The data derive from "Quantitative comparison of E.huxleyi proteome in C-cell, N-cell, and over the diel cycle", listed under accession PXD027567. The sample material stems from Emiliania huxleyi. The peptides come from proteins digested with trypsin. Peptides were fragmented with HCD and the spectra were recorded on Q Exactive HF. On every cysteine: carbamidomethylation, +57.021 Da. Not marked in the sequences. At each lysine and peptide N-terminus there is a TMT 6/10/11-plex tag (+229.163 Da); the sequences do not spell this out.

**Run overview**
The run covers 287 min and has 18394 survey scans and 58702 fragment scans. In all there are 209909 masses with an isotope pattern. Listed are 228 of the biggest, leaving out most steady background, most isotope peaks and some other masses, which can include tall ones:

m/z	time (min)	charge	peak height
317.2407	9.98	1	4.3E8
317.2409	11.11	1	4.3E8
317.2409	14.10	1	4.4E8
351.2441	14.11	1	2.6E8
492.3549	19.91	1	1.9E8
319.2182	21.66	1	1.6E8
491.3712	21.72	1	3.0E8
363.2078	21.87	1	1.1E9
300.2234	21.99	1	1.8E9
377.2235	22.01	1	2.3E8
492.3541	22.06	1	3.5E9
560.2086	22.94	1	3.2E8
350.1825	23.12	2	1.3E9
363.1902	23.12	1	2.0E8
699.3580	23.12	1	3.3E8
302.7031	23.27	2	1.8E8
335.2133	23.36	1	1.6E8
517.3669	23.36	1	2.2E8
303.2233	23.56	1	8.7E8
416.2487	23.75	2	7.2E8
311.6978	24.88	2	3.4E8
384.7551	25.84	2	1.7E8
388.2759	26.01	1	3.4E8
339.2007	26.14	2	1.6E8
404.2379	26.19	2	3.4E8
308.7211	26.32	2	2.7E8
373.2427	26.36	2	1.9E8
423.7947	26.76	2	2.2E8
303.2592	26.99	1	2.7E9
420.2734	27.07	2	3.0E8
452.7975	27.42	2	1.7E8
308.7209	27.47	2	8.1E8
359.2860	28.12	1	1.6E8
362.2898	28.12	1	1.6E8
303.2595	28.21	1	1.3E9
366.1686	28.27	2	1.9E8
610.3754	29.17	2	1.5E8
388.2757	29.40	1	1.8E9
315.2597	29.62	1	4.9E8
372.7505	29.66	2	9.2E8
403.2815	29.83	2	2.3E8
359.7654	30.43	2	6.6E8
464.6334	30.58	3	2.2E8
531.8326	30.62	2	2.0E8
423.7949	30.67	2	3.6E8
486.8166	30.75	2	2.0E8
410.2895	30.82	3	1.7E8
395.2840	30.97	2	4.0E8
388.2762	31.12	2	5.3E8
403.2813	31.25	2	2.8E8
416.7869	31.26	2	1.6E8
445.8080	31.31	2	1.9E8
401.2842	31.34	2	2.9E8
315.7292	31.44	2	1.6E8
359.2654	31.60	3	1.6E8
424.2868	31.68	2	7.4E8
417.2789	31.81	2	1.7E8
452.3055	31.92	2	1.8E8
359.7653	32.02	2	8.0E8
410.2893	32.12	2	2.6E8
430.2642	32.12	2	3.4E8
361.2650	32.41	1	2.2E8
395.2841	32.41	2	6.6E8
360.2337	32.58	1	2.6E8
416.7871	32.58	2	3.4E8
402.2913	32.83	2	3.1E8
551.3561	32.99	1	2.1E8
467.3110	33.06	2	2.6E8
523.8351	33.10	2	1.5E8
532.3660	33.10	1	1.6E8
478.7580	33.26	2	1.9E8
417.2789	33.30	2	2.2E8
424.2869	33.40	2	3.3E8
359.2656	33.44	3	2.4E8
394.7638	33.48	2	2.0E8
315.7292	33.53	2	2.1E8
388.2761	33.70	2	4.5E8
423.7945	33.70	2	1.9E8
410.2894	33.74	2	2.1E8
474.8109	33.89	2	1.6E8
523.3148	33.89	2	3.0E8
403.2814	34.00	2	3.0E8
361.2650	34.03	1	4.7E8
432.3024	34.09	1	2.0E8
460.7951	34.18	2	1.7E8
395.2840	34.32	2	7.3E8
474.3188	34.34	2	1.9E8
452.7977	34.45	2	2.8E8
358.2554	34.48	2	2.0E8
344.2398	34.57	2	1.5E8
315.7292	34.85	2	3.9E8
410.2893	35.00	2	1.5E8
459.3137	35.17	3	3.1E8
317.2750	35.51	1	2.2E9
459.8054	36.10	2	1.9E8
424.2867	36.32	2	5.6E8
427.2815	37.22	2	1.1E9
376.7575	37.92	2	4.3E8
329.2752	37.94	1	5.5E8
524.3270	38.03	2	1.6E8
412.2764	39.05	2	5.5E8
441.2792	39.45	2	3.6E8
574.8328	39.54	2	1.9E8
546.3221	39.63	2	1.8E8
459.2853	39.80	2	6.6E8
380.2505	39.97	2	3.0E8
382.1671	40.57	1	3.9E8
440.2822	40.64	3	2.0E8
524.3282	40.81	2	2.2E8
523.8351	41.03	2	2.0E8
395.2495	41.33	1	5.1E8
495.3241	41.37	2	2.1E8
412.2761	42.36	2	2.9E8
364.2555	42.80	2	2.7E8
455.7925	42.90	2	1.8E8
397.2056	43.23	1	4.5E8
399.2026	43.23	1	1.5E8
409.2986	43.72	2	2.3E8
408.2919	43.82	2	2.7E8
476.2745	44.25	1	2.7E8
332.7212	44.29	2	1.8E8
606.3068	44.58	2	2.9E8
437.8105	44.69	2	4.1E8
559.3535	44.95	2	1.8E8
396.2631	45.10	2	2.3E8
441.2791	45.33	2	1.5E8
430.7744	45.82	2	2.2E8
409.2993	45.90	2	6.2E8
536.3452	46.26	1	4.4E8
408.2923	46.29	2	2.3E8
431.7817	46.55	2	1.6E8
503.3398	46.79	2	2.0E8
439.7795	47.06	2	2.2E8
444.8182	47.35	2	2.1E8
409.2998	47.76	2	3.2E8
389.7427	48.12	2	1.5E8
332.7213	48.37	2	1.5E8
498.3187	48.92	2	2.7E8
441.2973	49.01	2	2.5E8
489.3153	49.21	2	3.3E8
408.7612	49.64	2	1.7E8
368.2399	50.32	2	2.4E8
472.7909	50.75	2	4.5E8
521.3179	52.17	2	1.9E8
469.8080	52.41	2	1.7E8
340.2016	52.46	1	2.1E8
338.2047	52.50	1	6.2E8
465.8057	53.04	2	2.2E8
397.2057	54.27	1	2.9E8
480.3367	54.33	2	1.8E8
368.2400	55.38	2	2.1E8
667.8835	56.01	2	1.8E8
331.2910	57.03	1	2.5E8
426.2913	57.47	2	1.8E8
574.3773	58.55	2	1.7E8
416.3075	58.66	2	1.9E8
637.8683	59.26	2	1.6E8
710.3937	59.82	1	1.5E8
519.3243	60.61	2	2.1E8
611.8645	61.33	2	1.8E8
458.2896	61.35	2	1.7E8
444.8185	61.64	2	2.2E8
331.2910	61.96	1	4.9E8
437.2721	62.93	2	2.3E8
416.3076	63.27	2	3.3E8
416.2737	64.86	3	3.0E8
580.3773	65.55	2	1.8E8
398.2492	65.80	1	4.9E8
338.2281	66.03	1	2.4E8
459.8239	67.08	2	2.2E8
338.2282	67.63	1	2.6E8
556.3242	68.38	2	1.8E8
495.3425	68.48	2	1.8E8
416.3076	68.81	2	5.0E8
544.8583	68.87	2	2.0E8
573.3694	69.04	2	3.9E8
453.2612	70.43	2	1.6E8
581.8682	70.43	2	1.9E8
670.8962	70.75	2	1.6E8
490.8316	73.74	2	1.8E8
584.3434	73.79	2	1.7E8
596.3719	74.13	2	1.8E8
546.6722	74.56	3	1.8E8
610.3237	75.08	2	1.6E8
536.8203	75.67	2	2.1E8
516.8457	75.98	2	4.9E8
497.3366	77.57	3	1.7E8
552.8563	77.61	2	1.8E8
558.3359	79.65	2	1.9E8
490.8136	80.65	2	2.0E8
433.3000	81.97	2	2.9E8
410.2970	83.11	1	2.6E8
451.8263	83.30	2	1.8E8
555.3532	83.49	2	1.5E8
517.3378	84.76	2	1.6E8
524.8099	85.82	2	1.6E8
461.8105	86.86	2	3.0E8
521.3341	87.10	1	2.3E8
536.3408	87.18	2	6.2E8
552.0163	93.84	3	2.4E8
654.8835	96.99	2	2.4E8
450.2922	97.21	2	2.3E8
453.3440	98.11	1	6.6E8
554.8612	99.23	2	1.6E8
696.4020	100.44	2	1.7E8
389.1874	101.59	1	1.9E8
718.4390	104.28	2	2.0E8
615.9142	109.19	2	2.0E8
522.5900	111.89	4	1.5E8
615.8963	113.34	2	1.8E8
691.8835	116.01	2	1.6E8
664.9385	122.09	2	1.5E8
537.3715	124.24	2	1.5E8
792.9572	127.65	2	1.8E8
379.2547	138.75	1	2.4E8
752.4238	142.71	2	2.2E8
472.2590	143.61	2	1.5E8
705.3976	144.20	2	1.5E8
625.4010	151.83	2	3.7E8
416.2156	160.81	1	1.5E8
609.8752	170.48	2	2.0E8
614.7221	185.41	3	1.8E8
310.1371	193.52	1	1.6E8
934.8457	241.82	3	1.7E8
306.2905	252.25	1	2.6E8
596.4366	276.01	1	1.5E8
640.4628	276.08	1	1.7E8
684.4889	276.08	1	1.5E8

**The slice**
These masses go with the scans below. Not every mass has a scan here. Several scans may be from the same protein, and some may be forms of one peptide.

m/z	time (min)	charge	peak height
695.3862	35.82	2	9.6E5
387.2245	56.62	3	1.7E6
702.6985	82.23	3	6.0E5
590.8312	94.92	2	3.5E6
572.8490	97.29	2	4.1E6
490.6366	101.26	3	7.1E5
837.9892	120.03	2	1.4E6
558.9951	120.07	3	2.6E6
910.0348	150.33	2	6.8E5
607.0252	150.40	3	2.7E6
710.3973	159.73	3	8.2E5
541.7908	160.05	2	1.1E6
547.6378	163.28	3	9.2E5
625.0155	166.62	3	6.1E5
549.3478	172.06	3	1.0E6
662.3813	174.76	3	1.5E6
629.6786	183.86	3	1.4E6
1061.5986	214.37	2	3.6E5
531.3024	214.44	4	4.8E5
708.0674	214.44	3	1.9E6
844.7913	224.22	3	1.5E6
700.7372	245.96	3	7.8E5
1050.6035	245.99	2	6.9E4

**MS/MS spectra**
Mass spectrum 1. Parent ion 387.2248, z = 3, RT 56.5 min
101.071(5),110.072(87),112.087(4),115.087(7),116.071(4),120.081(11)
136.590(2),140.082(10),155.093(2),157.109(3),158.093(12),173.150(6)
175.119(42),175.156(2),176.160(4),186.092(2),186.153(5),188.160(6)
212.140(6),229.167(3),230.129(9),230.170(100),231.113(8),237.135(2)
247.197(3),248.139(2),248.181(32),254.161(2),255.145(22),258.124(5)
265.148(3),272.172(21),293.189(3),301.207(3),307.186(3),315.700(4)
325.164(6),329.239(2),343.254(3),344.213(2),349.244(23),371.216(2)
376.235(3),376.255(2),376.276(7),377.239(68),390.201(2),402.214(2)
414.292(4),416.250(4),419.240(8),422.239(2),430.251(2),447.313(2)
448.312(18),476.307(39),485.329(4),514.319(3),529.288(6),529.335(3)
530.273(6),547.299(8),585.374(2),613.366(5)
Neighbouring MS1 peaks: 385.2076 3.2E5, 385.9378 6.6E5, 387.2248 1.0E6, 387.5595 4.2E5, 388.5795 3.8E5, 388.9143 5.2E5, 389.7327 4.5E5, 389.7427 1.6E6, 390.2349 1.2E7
Peak annotations:
mz,ion
175.119,y1 +R
272.172,y2 +P
136.590,y2^2
419.240,y3 +F
547.299,y4 +Q
377.239,b1 +F
476.307,b2 +V
613.366,b3 +H
307.186,b3^2
371.216,b4^2 +Q
157.109,y1-18
158.093,y1-17
254.161,y2-18
255.145,y2-17
402.214,y3-17
529.288,y4-18
530.273,y4-17
349.244,a1
448.312,a2
585.374,a3
237.135,internal-VH
101.071,Imm-Q
110.072,Imm-H
112.087,Imm-R-17
120.081,Imm-F
230.170,cleaved tag
Putative peptide: FVHQFPR (confidence 99%)
From: RNA helicase (EHUX00137_LOCUS38351, A0A7S3WXA2)

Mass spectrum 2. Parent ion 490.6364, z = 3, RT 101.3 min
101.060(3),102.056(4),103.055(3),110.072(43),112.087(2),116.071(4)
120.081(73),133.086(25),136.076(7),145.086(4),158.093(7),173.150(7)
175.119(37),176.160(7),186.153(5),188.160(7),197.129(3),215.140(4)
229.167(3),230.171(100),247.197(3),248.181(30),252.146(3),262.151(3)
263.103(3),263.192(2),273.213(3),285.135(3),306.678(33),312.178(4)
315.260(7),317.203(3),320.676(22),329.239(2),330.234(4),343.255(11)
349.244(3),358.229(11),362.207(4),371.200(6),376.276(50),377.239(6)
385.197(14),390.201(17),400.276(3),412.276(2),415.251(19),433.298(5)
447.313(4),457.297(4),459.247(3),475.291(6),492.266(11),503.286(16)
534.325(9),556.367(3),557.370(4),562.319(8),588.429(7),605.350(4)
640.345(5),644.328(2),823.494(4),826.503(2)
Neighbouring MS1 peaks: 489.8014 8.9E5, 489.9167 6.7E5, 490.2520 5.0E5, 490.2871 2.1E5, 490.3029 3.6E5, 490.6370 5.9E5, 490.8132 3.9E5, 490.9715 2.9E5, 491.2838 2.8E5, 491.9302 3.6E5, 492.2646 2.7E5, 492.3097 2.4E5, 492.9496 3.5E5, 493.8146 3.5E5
Peak annotations:
mz,ion
376.276,y1 +K
588.429,y3 +VL
390.201,b1 +C
503.286,b2 +I
640.345,b3 +H
320.676,b3^2
385.197,b4^2 +E
362.207,a1
475.291,a2
102.056,Imm-E
110.072,Imm-H
230.171,cleaved tag
Putative peptide: CIHEIVLK (confidence 98%)
From: RNA helicase (EHUX00137_LOCUS38351, A0A7S3WXA2)

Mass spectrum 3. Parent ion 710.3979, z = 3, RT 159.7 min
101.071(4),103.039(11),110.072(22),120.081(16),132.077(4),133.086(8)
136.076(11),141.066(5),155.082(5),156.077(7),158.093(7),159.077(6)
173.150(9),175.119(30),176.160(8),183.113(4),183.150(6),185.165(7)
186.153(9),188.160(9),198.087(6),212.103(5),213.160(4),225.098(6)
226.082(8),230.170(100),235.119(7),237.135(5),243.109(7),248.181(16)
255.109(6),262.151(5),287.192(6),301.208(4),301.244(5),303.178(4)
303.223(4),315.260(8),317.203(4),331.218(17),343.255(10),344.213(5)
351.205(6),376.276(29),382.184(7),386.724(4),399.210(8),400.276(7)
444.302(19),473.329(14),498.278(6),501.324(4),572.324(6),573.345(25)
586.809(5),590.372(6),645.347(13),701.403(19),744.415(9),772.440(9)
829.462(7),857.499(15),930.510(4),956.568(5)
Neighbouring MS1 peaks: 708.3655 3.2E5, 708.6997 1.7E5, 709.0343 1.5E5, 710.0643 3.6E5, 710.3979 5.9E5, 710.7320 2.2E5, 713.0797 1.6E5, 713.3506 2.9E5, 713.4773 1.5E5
Peak annotations:
mz,ion
175.119,y1 +R
262.151,y2 +S
399.210,y3 +H
498.278,y4 +V
645.347,y5 +F
744.415,y6 +V
857.499,y7 +L
956.568,y8 +V
331.218,b1 +T
444.302,b2 +L
573.345,b3 +E
701.403,b4 +Q
772.440,b5 +A
829.462,b6 +G
930.510,b7 +T
158.093,y1-17
382.184,y3-17
303.223,a1
101.071,Imm-Q
110.072,Imm-H
120.081,Imm-F
230.170,cleaved tag
Putative peptide: TLEQAGTNQVLVFVHSR with an M+1 precursor (confidence 99%)
From: RNA helicase (EHUX00137_LOCUS38351, A0A7S3WXA2)

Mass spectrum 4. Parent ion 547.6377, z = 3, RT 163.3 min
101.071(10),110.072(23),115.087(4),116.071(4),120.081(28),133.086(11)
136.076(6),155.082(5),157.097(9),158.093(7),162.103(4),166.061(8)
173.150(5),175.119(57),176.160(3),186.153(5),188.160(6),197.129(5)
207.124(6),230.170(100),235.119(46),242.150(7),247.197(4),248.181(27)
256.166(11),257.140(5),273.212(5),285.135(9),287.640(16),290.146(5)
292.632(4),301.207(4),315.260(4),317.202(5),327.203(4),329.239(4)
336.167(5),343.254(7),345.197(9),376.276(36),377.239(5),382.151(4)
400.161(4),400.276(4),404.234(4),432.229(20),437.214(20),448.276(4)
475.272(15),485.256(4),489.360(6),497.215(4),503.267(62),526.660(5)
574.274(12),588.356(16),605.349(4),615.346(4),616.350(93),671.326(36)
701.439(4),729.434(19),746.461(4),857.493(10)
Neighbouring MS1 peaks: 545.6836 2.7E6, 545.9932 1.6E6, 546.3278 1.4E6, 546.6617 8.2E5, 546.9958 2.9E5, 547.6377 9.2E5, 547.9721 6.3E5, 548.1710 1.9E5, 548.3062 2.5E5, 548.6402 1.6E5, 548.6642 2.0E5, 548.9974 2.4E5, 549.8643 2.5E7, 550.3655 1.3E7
Peak annotations:
mz,ion
175.119,y1 +R
290.146,y2 +D
437.214,y3 +F
574.274,y4 +H
287.640,y4^2
671.326,y5 +P
336.167,y5^2
345.197,b1 +D
432.229,b2 +S
503.267,b3 +A
616.350,b4 +L
729.434,b5 +L
857.493,b6 +Q
158.093,y1-17
485.256,b3-18
317.202,a1
404.234,a2
475.272,a3
588.356,a4
701.439,a5
207.124,internal-PH-28
235.119,internal-PH
242.150,internal-LQ
257.140,internal-HF-28
285.135,internal-HF
400.161,internal-HFD
497.215,internal-PHFD
101.071,Imm-Q
110.072,Imm-H
120.081,Imm-F
230.170,cleaved tag
Putative peptide: DSALLQLPHFDR (confidence 99%)
From: RNA helicase (EHUX00137_LOCUS38351, A0A7S3WXA2)

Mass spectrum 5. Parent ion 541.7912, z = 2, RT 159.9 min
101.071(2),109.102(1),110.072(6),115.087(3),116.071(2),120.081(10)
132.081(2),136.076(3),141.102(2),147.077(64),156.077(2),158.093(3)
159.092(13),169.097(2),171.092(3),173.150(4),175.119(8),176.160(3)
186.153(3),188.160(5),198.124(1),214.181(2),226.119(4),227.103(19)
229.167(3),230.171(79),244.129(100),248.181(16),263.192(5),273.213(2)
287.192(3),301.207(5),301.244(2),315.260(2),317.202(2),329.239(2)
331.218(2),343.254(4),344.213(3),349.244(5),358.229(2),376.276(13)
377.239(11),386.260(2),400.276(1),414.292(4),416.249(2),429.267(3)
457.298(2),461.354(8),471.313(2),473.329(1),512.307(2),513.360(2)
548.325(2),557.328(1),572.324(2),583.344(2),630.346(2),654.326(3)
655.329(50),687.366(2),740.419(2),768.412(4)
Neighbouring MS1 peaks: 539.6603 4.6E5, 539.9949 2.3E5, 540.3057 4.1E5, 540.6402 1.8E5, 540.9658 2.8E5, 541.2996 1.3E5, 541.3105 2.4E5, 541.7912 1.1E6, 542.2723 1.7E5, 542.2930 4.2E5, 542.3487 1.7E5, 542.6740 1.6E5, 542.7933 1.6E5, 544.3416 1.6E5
Peak annotations:
mz,ion
147.077,y1 +Q
244.129,y2 +P
377.239,b1 +F
655.329,b3 +YD
768.412,b4 +L
226.119,y2-18
227.103,y2-17
349.244,a1
512.307,a2
740.419,a4
141.102,internal-AP-28
169.097,internal-AP
101.071,Imm-Q
120.081,Imm-F
136.076,Imm-Y
230.171,cleaved tag
Putative peptide: FYDLAPQ (confidence 90%)
From: RNA helicase (EHUX00137_LOCUS38351, A0A7S3WXA2)

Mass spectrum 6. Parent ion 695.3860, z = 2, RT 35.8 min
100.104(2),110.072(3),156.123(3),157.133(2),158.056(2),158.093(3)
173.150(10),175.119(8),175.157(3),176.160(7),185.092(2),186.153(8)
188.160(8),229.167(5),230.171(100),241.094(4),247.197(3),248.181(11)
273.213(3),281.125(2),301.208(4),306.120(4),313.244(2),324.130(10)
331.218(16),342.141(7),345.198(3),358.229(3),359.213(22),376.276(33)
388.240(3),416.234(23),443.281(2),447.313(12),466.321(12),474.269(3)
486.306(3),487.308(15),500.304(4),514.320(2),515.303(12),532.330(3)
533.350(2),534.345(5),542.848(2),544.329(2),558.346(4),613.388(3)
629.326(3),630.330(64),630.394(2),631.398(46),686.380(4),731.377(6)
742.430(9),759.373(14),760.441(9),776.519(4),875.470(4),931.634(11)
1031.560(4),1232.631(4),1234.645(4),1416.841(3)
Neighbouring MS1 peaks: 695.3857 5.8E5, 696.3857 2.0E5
Peak annotations:
mz,ion
376.276,y1 +K
447.313,y2 +A
534.345,y3 +S
631.398,y4 +P
760.441,y5 +E
875.470,y6 +D
1031.560,y8 +GV
359.213,b1 +E
416.234,b2 +G
515.303,b3 +V
630.330,b4 +D
759.373,b5 +E
613.388,y4-18
742.430,y5-18
331.218,a1
388.240,a2
487.308,a3
731.377,a5
686.380,prec-18^2
185.092,internal-PS
230.171,cleaved tag
Putative peptide: EGVDEPSAK (confidence 99%)
From: RNA helicase (EHUX00137_LOCUS38351, A0A7S3WXA2)

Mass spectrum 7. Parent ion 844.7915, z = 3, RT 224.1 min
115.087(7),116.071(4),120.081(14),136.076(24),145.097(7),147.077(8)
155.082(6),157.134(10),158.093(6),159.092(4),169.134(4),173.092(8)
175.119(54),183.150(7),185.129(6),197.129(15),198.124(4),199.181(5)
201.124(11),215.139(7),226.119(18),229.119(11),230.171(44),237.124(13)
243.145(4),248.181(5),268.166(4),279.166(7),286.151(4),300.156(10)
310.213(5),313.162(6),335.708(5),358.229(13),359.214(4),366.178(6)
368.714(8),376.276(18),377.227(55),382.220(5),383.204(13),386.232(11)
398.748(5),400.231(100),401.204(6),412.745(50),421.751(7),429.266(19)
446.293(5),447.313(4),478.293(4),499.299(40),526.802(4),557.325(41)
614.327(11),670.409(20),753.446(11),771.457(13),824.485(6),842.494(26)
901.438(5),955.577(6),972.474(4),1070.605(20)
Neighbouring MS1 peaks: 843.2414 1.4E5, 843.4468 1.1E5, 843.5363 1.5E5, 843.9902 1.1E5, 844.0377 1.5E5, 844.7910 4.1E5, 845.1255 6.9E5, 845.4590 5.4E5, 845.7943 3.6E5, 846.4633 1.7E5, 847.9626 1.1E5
Peak annotations:
mz,ion
175.119,y1 +R
400.231,y3 +PQ
499.299,y4 +V
614.327,y5 +D
901.438,y8 +TAD
972.474,y9 +A
358.229,b1 +Q
429.266,b2 +A
557.325,b3 +Q
670.409,b4 +L
771.457,b5 +T
842.494,b6 +A
955.577,b7 +I
1070.605,b8 +D
158.093,y1-17
286.151,y2-17
382.220,y3-18
383.204,y3-17
753.446,b5-18
824.485,b6-18
145.097,internal-TA-28
155.082,internal-TA-18
157.134,internal-AI-28
169.134,internal-VP-28
173.092,internal-TA
185.129,internal-AI
197.129,internal-VP
198.124,internal-PQ-28
201.124,internal-ID-28
215.139,internal-LT
226.119,internal-PQ
229.119,internal-ID
300.156,internal-AID
401.204,internal-TAID
136.076,Imm-Y
230.171,cleaved tag
Putative peptide: QAQLTAIDLLTYATADDVPQR (confidence 99%)
From: RNA helicase (EHUX00137_LOCUS38351, A0A7S3WXA2)

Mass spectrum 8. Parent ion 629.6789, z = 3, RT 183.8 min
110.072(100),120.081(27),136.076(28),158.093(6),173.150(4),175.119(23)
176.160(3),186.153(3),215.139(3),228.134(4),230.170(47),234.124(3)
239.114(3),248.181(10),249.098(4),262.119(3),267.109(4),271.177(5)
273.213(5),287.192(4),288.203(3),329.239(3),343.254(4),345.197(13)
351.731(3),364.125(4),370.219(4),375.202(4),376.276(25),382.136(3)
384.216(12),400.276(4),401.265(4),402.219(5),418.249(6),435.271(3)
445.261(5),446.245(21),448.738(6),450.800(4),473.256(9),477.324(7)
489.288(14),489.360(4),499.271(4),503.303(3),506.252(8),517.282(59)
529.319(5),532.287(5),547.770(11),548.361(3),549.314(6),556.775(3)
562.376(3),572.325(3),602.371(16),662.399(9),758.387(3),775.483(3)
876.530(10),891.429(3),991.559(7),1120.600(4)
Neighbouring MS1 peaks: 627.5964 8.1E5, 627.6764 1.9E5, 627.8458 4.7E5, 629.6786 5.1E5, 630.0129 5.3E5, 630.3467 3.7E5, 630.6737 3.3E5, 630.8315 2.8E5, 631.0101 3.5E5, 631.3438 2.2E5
Peak annotations:
mz,ion
175.119,y1 +R
288.203,y2 +L
435.271,y3 +F
549.314,y4 +N
662.399,y5 +I
775.483,y6 +L
876.530,y7 +T
991.559,y8 +D
1120.600,y9 +E
345.197,b1 +D
446.245,b2 +T
517.282,b3 +A
384.216,b5^2 +LH
448.738,b6^2 +E
506.252,b7^2 +D
556.775,b8^2 +T
158.093,y1-17
271.177,y2-17
532.287,y4-17
499.271,b3-18
547.770,b8-18^2
418.249,a2
489.288,a3
215.139,internal-TL
228.134,internal-IN
234.124,internal-NF-28
239.114,internal-HE-28
249.098,internal-HE-18
262.119,internal-NF
267.109,internal-HE
364.125,internal-HED-18
375.202,internal-INF
382.136,internal-HED
110.072,Imm-H
120.081,Imm-F
230.170,cleaved tag
Putative peptide: DTALHEDTLINFLR (confidence 99%)
From: RNA helicase (EHUX00137_LOCUS38351, A0A7S3WXA2)

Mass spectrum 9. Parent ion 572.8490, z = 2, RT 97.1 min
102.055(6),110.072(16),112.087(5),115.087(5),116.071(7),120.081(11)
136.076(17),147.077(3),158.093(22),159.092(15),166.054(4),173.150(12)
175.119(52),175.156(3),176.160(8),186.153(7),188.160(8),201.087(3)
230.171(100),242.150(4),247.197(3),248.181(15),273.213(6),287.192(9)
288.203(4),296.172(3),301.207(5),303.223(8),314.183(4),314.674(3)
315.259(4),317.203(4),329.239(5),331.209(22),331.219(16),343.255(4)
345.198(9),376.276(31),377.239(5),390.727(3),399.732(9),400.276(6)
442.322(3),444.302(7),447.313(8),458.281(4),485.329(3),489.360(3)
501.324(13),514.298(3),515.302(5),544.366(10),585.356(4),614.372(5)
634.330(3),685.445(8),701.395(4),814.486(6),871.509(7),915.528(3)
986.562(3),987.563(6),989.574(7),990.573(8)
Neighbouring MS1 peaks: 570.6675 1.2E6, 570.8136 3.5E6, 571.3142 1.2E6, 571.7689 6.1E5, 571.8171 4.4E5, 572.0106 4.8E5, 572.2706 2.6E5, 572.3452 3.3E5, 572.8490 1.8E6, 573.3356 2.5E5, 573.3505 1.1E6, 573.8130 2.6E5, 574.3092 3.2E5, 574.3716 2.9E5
Peak annotations:
mz,ion
175.119,y1 +R
331.209,y3 +GV
701.395,y7
331.219,b1 +T
444.302,b2 +L
501.324,b3 +G
685.445,b5 +AL
814.486,b6 +E
871.509,b7 +G
158.093,y1-17
314.183,y3-17
303.223,a1
242.150,internal-LGA
102.055,Imm-E
112.087,Imm-R-17
230.171,cleaved tag
Putative peptide: TLGALEGVR (confidence 85%)
From: RNA helicase (EHUX00137_LOCUS38351, A0A7S3WXA2)

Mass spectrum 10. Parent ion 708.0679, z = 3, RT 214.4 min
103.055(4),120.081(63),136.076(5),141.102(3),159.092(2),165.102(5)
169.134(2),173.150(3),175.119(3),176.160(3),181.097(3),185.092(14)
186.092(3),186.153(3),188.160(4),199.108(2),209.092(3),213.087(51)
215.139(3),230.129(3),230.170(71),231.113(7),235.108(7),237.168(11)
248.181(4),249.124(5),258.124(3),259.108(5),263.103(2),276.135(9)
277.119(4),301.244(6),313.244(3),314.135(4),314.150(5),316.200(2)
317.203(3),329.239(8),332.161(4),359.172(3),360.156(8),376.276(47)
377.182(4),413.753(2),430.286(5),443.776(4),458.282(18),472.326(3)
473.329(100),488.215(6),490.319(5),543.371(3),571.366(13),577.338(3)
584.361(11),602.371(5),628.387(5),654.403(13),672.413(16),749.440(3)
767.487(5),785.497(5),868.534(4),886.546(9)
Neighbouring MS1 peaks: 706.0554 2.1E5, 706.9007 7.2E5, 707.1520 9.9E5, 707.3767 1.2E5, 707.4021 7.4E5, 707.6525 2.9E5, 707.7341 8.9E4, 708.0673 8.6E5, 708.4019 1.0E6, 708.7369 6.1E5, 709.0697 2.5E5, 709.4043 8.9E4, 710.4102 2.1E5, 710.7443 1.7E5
Peak annotations:
mz,ion
376.276,y1 +K
473.329,y2 +P
237.168,y2^2
602.371,y3 +E
749.440,y4 +F
329.239,b1 +V
458.282,b2 +E
571.366,b3 +L
672.413,b4 +T
785.497,b5 +I
886.546,b6 +T
584.361,y3-18
654.403,b4-18
767.487,b5-18
868.534,b6-18
301.244,a1
430.286,a2
543.371,a3
181.097,internal-TP-18
185.092,internal-PD-28
199.108,internal-TP
213.087,internal-PD
215.139,internal-LT
235.108,internal-DF-28
249.124,internal-FE-28
259.108,internal-FE-18
263.103,internal-DF
276.135,internal-FQ
277.119,internal-FE
314.135,internal-TPD
360.156,internal-PDF
488.215,internal-PDFQ
120.081,Imm-F
230.170,cleaved tag
Putative peptide: VELTITPDFQFEPK (confidence 99%)
From: RNA helicase (EHUX00137_LOCUS38351, A0A7S3WXA2)

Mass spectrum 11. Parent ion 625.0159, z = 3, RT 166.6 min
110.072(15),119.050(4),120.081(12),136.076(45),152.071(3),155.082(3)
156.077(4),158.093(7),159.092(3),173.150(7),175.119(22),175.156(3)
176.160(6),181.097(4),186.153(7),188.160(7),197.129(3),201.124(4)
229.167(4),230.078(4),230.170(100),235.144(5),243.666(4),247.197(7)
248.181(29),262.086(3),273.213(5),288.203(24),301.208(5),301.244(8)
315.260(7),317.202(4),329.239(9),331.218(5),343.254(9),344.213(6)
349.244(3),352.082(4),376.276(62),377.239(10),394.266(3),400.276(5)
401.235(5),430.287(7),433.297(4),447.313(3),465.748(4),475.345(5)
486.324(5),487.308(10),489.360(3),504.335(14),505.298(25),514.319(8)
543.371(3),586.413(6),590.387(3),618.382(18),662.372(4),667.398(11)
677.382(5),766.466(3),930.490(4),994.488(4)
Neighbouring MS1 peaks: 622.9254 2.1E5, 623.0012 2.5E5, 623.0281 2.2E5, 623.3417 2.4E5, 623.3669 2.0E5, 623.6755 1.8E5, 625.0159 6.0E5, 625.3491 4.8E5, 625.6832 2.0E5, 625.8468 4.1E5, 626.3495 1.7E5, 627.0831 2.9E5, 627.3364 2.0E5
Peak annotations:
mz,ion
376.276,y1 +K
504.335,y2 +Q
667.398,y3 +Y
766.466,y4 +V
377.239,b1 +F
505.298,b2 +Q
618.382,b3 +L
994.488,b6 +M[+15.9949]ND
486.324,y2-18
487.308,y2-17
930.490,b6-64
349.244,a1
590.387,a3
120.081,Imm-F
136.076,Imm-Y
230.170,cleaved tag
Putative peptide: FQLM[+15.9949]NDIVYQK (confidence 99%)
From: RNA helicase (EHUX00137_LOCUS38351, A0A7S3WXA2)

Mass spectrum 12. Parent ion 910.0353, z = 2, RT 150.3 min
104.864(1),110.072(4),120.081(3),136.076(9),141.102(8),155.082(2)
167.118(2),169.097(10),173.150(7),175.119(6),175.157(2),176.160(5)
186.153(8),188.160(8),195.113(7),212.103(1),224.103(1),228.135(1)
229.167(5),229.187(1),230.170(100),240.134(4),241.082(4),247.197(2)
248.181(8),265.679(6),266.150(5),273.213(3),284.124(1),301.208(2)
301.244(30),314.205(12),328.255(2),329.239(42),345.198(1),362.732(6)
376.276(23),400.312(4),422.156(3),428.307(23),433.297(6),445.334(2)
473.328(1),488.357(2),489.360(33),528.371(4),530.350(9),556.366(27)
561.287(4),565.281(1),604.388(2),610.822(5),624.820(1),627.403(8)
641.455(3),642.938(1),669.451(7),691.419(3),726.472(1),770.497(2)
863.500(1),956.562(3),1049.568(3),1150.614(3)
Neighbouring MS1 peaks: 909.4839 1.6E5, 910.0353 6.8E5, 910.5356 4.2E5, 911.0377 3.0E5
Peak annotations:
mz,ion
376.276,y1 +K
489.360,y2 +L
604.388,y3 +D
691.419,y4 +S
863.500,y6 +TA
1049.568,y8 +GE
1150.614,y9 +T
329.239,b1 +V
428.307,b2 +V
556.366,b3 +Q
669.451,b4 +L
770.497,b5 +T
956.562,b7 +GE
301.244,a1
400.312,a2
528.371,a3
641.455,a4
228.135,internal-VQ
230.170,cleaved tag
Putative peptide: VVQLTGETASDLK (confidence 99%)
From: RNA helicase (EHUX00137_LOCUS38351, A0A7S3WXA2)

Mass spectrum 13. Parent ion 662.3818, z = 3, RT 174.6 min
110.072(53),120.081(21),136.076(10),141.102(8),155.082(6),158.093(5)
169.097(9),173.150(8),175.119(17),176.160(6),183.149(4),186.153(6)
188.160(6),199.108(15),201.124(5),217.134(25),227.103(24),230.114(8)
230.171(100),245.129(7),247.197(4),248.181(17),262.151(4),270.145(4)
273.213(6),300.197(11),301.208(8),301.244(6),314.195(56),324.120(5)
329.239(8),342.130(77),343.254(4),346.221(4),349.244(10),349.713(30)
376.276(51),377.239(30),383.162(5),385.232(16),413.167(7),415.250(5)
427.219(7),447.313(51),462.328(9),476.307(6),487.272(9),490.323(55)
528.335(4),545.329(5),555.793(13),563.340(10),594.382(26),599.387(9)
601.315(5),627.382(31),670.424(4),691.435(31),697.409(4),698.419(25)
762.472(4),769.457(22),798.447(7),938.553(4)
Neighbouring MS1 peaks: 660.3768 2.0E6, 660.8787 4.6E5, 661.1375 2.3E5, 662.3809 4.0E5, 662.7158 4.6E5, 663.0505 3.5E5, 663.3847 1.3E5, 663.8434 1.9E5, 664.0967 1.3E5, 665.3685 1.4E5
Peak annotations:
mz,ion
376.276,y1 +K
447.313,y2 +A
594.382,y3 +F
691.435,y4 +P
346.221,y4^2
762.472,y5 +A
377.239,b1 +F
490.323,b2 +L
627.382,b3 +H
314.195,b3^2
698.419,b4 +A
349.713,b4^2
769.457,b5 +A
385.232,b5^2
555.793,b8^2 +PED
349.244,a1
462.328,a2
599.387,a3
670.424,a4
141.102,internal-AP-28
169.097,internal-AP
199.108,internal-PE-28
217.134,internal-PF-28
227.103,internal-PE
245.129,internal-PF
324.120,internal-PED-18
342.130,internal-PED
413.167,internal-APED
110.072,Imm-H
120.081,Imm-F
230.171,cleaved tag
Putative peptide: FLHAAPEDIAPFAK (confidence 99%)
From: RNA helicase (EHUX00137_LOCUS38351, A0A7S3WXA2)

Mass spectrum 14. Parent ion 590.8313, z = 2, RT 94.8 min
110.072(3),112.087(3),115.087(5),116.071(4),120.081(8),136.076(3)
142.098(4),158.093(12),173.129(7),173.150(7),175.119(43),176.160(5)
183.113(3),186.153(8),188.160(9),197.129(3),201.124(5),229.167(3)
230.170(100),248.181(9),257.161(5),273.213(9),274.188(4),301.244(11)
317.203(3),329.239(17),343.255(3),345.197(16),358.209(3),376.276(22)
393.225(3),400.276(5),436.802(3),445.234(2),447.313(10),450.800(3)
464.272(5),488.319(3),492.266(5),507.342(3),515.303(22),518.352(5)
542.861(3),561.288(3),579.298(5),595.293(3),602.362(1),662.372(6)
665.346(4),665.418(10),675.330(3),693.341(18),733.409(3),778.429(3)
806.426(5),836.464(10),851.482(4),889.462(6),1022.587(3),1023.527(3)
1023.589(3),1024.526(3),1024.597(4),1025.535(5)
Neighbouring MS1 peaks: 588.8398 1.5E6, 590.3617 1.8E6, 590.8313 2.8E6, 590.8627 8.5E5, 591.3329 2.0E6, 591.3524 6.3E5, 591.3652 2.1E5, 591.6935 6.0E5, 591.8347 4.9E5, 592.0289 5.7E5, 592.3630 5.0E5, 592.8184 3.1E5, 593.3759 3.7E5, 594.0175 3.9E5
Peak annotations:
mz,ion
175.119,y1 +R
274.188,y2 +V
488.319,y4 +LT
602.362,y5 +N
836.464,y7 +FS
345.197,b1 +D
492.266,b2 +F
579.298,b3 +S
693.341,b4 +N
806.426,b5 +L
158.093,y1-17
257.161,y2-17
358.209,y3-17
561.288,b3-18
675.330,b4-18
889.462,b6-18
317.203,a1
464.272,a2
665.346,a4
778.429,a5
112.087,Imm-R-17
120.081,Imm-F
230.170,cleaved tag
Putative peptide: DFSNLTVR (confidence 99%)
From: RNA helicase (EHUX00137_LOCUS38351, A0A7S3WXA2)

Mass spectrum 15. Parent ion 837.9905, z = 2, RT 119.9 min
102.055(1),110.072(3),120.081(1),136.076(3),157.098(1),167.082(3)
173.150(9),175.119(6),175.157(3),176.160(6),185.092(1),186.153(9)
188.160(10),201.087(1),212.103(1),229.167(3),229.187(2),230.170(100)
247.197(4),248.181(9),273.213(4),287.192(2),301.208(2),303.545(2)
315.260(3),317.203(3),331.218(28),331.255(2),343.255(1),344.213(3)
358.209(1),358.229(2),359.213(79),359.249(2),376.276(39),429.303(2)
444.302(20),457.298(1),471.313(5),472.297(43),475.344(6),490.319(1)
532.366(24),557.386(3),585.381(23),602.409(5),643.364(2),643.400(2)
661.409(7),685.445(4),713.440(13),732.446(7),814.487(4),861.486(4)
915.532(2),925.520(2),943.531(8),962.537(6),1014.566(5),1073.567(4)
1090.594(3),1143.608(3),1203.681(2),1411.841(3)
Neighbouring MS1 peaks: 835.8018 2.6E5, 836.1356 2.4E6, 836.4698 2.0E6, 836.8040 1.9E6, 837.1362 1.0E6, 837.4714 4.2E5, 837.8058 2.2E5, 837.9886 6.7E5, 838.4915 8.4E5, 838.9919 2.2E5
Peak annotations:
mz,ion
376.276,y1 +K
475.344,y2 +V
532.366,y3 +G
661.409,y4 +E
732.446,y5 +A
861.486,y6 +E
962.537,y7 +T
1090.594,y8 +Q
1203.681,y9 +L
359.213,b1 +E
472.297,b2 +I
585.381,b3 +L
713.440,b4 +Q
814.487,b5 +T
943.531,b6 +E
1014.566,b7 +A
1143.608,b8 +E
359.249,y1-17
643.400,y4-18
358.209,y5-17^2
1073.567,y8-17
925.520,b6-18
331.218,a1
444.302,a2
557.386,a3
685.445,a4
915.532,a6
157.098,internal-GV
201.087,internal-EA
102.055,Imm-E
230.170,cleaved tag
Putative peptide: EILQTEAEGVK (confidence 99%)
From: RNA helicase (EHUX00137_LOCUS38351, A0A7S3WXA2)

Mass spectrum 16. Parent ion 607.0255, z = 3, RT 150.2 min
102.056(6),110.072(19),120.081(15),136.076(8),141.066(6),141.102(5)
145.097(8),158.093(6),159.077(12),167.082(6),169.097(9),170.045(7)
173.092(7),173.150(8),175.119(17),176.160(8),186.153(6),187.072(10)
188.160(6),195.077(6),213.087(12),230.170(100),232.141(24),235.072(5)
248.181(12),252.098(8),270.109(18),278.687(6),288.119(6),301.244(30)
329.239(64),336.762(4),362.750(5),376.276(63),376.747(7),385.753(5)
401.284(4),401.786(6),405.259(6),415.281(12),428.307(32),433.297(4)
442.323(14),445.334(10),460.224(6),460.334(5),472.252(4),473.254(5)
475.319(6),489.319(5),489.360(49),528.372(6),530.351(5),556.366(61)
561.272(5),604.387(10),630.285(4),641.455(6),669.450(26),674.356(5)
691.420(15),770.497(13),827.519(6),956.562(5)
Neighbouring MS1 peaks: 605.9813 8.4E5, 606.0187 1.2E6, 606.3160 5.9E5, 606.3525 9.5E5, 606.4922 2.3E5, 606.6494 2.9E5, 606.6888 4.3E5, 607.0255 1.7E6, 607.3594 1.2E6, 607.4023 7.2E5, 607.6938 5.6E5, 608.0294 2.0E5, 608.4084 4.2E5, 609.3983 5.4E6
The same neutral mass as scan 12, at another charge and at about the same time. Recurring here: that scan's b3, b4, b5, b7, y1, y2, y3 and y4.
Peak annotations:
mz,ion
376.276,y1 +K
489.360,y2 +L
604.387,y3 +D
691.420,y4 +S
329.239,b1 +V
428.307,b2 +V
556.366,b3 +Q
669.450,b4 +L
770.497,b5 +T
827.519,b6 +G
956.562,b7 +E
301.244,a1
528.372,a3
641.455,a4
141.066,internal-TG-18
145.097,internal-TA-28
159.077,internal-TG
173.092,internal-TA
187.072,internal-GE
270.109,internal-TGE-18
288.119,internal-TGE
102.056,Imm-E
230.170,cleaved tag
Putative peptide: VVQLTGETASDLK (confidence 99%)
From: RNA helicase (EHUX00137_LOCUS38351, A0A7S3WXA2)

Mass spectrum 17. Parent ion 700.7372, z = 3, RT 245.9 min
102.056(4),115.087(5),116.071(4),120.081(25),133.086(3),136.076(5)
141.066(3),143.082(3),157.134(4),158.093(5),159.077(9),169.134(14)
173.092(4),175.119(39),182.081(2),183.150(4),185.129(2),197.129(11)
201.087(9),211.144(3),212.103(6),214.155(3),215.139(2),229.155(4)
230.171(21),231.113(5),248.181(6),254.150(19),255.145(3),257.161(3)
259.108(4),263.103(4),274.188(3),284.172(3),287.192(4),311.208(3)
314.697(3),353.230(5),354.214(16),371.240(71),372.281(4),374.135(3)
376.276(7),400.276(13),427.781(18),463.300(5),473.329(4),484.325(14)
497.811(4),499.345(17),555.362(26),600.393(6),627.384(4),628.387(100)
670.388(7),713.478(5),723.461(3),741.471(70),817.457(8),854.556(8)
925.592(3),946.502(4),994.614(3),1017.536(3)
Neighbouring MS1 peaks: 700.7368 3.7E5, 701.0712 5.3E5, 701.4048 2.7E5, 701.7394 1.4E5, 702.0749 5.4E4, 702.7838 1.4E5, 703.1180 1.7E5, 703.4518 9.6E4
Peak annotations:
mz,ion
175.119,y1 +R
274.188,y2 +V
371.240,y3 +P
484.325,y4 +L
555.362,y5 +A
670.388,y6 +D
817.457,y7 +F
946.502,y8 +E
1017.536,y9 +A
287.192,b1 +G
400.276,b2 +L
499.345,b3 +V
628.387,b4 +E
741.471,b5 +I
854.556,b6 +L
925.592,b7 +A
158.093,y1-17
257.161,y2-17
353.230,y3-18
354.214,y3-17
723.461,b5-18
994.614,b8-18
372.281,a2
600.393,a4
713.478,a5
115.087,internal-AA-28
141.066,internal-AS-18
143.082,internal-AA
157.134,internal-LA-28
159.077,internal-AS
169.134,internal-PV-28
173.092,internal-AE-28
183.150,internal-LP-28
185.129,internal-LA
197.129,internal-PV
201.087,internal-AE
211.144,internal-LP
263.103,internal-FD
102.056,Imm-E
120.081,Imm-F
230.171,cleaved tag
Putative peptide: GLVEILASAAEFDALPVR (confidence 99%)
From: RNA helicase (EHUX00137_LOCUS38351, A0A7S3WXA2)

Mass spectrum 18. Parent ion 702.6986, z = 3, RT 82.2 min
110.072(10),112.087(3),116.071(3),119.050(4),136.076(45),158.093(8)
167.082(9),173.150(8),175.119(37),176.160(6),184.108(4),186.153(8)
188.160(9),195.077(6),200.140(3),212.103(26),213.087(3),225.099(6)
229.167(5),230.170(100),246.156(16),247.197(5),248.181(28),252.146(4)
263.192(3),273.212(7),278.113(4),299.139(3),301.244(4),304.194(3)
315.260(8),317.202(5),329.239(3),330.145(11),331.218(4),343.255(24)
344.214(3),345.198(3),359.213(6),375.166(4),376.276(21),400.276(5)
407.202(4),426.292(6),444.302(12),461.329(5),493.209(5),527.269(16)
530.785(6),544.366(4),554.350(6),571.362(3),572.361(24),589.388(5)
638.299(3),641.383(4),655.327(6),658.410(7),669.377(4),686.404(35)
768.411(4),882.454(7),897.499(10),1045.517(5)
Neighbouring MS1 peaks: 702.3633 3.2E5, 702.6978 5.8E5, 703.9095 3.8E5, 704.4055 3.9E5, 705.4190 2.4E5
Peak annotations:
mz,ion
175.119,y1 +R
527.269,y5
655.327,y6 +Q
768.411,y7 +L
882.454,y8 +N
1045.517,y9 +Y
343.255,b1 +L
444.302,b2 +T
572.361,b3 +Q
686.404,b4 +N
897.499,b6 +PN
158.093,y1-17
638.299,y6-17
426.292,b2-18
554.350,b3-18
669.377,b4-17
315.260,a1
544.366,a3
658.410,a4
184.108,internal-NP-28
212.103,internal-NP
225.099,internal-SH
278.113,internal-NY
375.166,internal-PNY
110.072,Imm-H
112.087,Imm-R-17
136.076,Imm-Y
230.170,cleaved tag
Putative peptide: LTQNPNYYNLQGASHR with an M+1 precursor (confidence 99%)
From: RNA helicase (EHUX00137_LOCUS38351, A0A7S3WXA2)

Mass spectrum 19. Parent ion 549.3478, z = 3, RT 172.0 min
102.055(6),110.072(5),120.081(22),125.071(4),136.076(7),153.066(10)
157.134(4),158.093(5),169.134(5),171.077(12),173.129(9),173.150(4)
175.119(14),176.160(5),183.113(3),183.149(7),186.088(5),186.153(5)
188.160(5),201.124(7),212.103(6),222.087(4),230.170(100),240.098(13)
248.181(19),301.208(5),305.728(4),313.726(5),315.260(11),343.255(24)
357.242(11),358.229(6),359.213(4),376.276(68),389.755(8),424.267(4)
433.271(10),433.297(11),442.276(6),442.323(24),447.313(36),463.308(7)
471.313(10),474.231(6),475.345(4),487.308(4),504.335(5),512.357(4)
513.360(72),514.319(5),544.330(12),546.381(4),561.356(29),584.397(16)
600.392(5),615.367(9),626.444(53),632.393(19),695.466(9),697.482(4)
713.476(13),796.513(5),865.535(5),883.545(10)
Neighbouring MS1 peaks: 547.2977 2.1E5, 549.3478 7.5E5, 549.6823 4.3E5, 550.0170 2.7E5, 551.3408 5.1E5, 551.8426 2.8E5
Peak annotations:
mz,ion
376.276,y1 +K
447.313,y2 +A
561.356,y3 +N
632.393,y4 +A
343.255,b1 +I
442.323,b2 +V
513.360,b3 +A
626.444,b4 +L
713.476,b5 +S
544.330,y3-17
615.367,y4-17
695.466,b5-18
796.513,b6-18
883.545,b7-18
315.260,a1
158.093,internal-AN-28
173.129,internal-LS-28
183.113,internal-LS-18
186.088,internal-AN
201.124,internal-LS
230.170,cleaved tag
Putative peptide: IVALSTSLANAK (confidence 99%)
From: RNA helicase (EHUX00137_LOCUS38351, A0A7S3WXA2)

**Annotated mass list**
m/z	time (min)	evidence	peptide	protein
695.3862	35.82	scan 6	EGVDEPSAK	RNA helicase (A0A7S3WXA2)
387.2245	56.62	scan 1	FVHQFPR	RNA helicase (A0A7S3WXA2)
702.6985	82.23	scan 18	LTQNPNYYNLQGASHR with an M+1 precursor	RNA helicase (A0A7S3WXA2)
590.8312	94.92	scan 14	DFSNLTVR	RNA helicase (A0A7S3WXA2)
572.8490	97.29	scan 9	TLGALEGVR	RNA helicase (A0A7S3WXA2)
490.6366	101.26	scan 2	CIHEIVLK	RNA helicase (A0A7S3WXA2)
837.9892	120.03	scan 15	EILQTEAEGVK	RNA helicase (A0A7S3WXA2)
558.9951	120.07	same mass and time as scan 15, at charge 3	EILQTEAEGVK	RNA helicase (A0A7S3WXA2)
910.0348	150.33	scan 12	VVQLTGETASDLK	RNA helicase (A0A7S3WXA2)
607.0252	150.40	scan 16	VVQLTGETASDLK	RNA helicase (A0A7S3WXA2)
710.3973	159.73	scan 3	TLEQAGTNQVLVFVHSR with an M+1 precursor	RNA helicase (A0A7S3WXA2)
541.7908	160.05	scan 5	FYDLAPQ	RNA helicase (A0A7S3WXA2)
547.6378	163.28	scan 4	DSALLQLPHFDR	RNA helicase (A0A7S3WXA2)
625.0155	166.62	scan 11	FQLM[+15.9949]NDIVYQK	RNA helicase (A0A7S3WXA2)
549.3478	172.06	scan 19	IVALSTSLANAK	RNA helicase (A0A7S3WXA2)
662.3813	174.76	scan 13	FLHAAPEDIAPFAK	RNA helicase (A0A7S3WXA2)
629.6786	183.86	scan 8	DTALHEDTLINFLR	RNA helicase (A0A7S3WXA2)
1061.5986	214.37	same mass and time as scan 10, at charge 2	VELTITPDFQFEPK	RNA helicase (A0A7S3WXA2)
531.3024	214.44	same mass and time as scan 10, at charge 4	VELTITPDFQFEPK	RNA helicase (A0A7S3WXA2)
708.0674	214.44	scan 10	VELTITPDFQFEPK	RNA helicase (A0A7S3WXA2)
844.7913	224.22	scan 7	QAQLTAIDLLTYATADDVPQR	RNA helicase (A0A7S3WXA2)
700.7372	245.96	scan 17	GLVEILASAAEFDALPVR	RNA helicase (A0A7S3WXA2)
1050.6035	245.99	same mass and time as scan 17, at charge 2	GLVEILASAAEFDALPVR	RNA helicase (A0A7S3WXA2)

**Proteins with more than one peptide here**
- Scans 1, 2, 3, 4, 5, 6, 7, 8, 9, 10, 11, 12, 13, 14, 15, 16, 17, 18 and 19: 18 peptides of RNA helicase (EHUX00137_LOCUS38351, A0A7S3WXA2). These scans cover residues 740-767, 779-792, 799-809, 1066-1073, 1093-1101, 1137-1144, 1196-1202, 1220-1226, 1243-1256, 1437-1458, 1528-1539, 1609-1643, 1805-1820, 1885-1902 and 1998-2009 of its 2192 residues.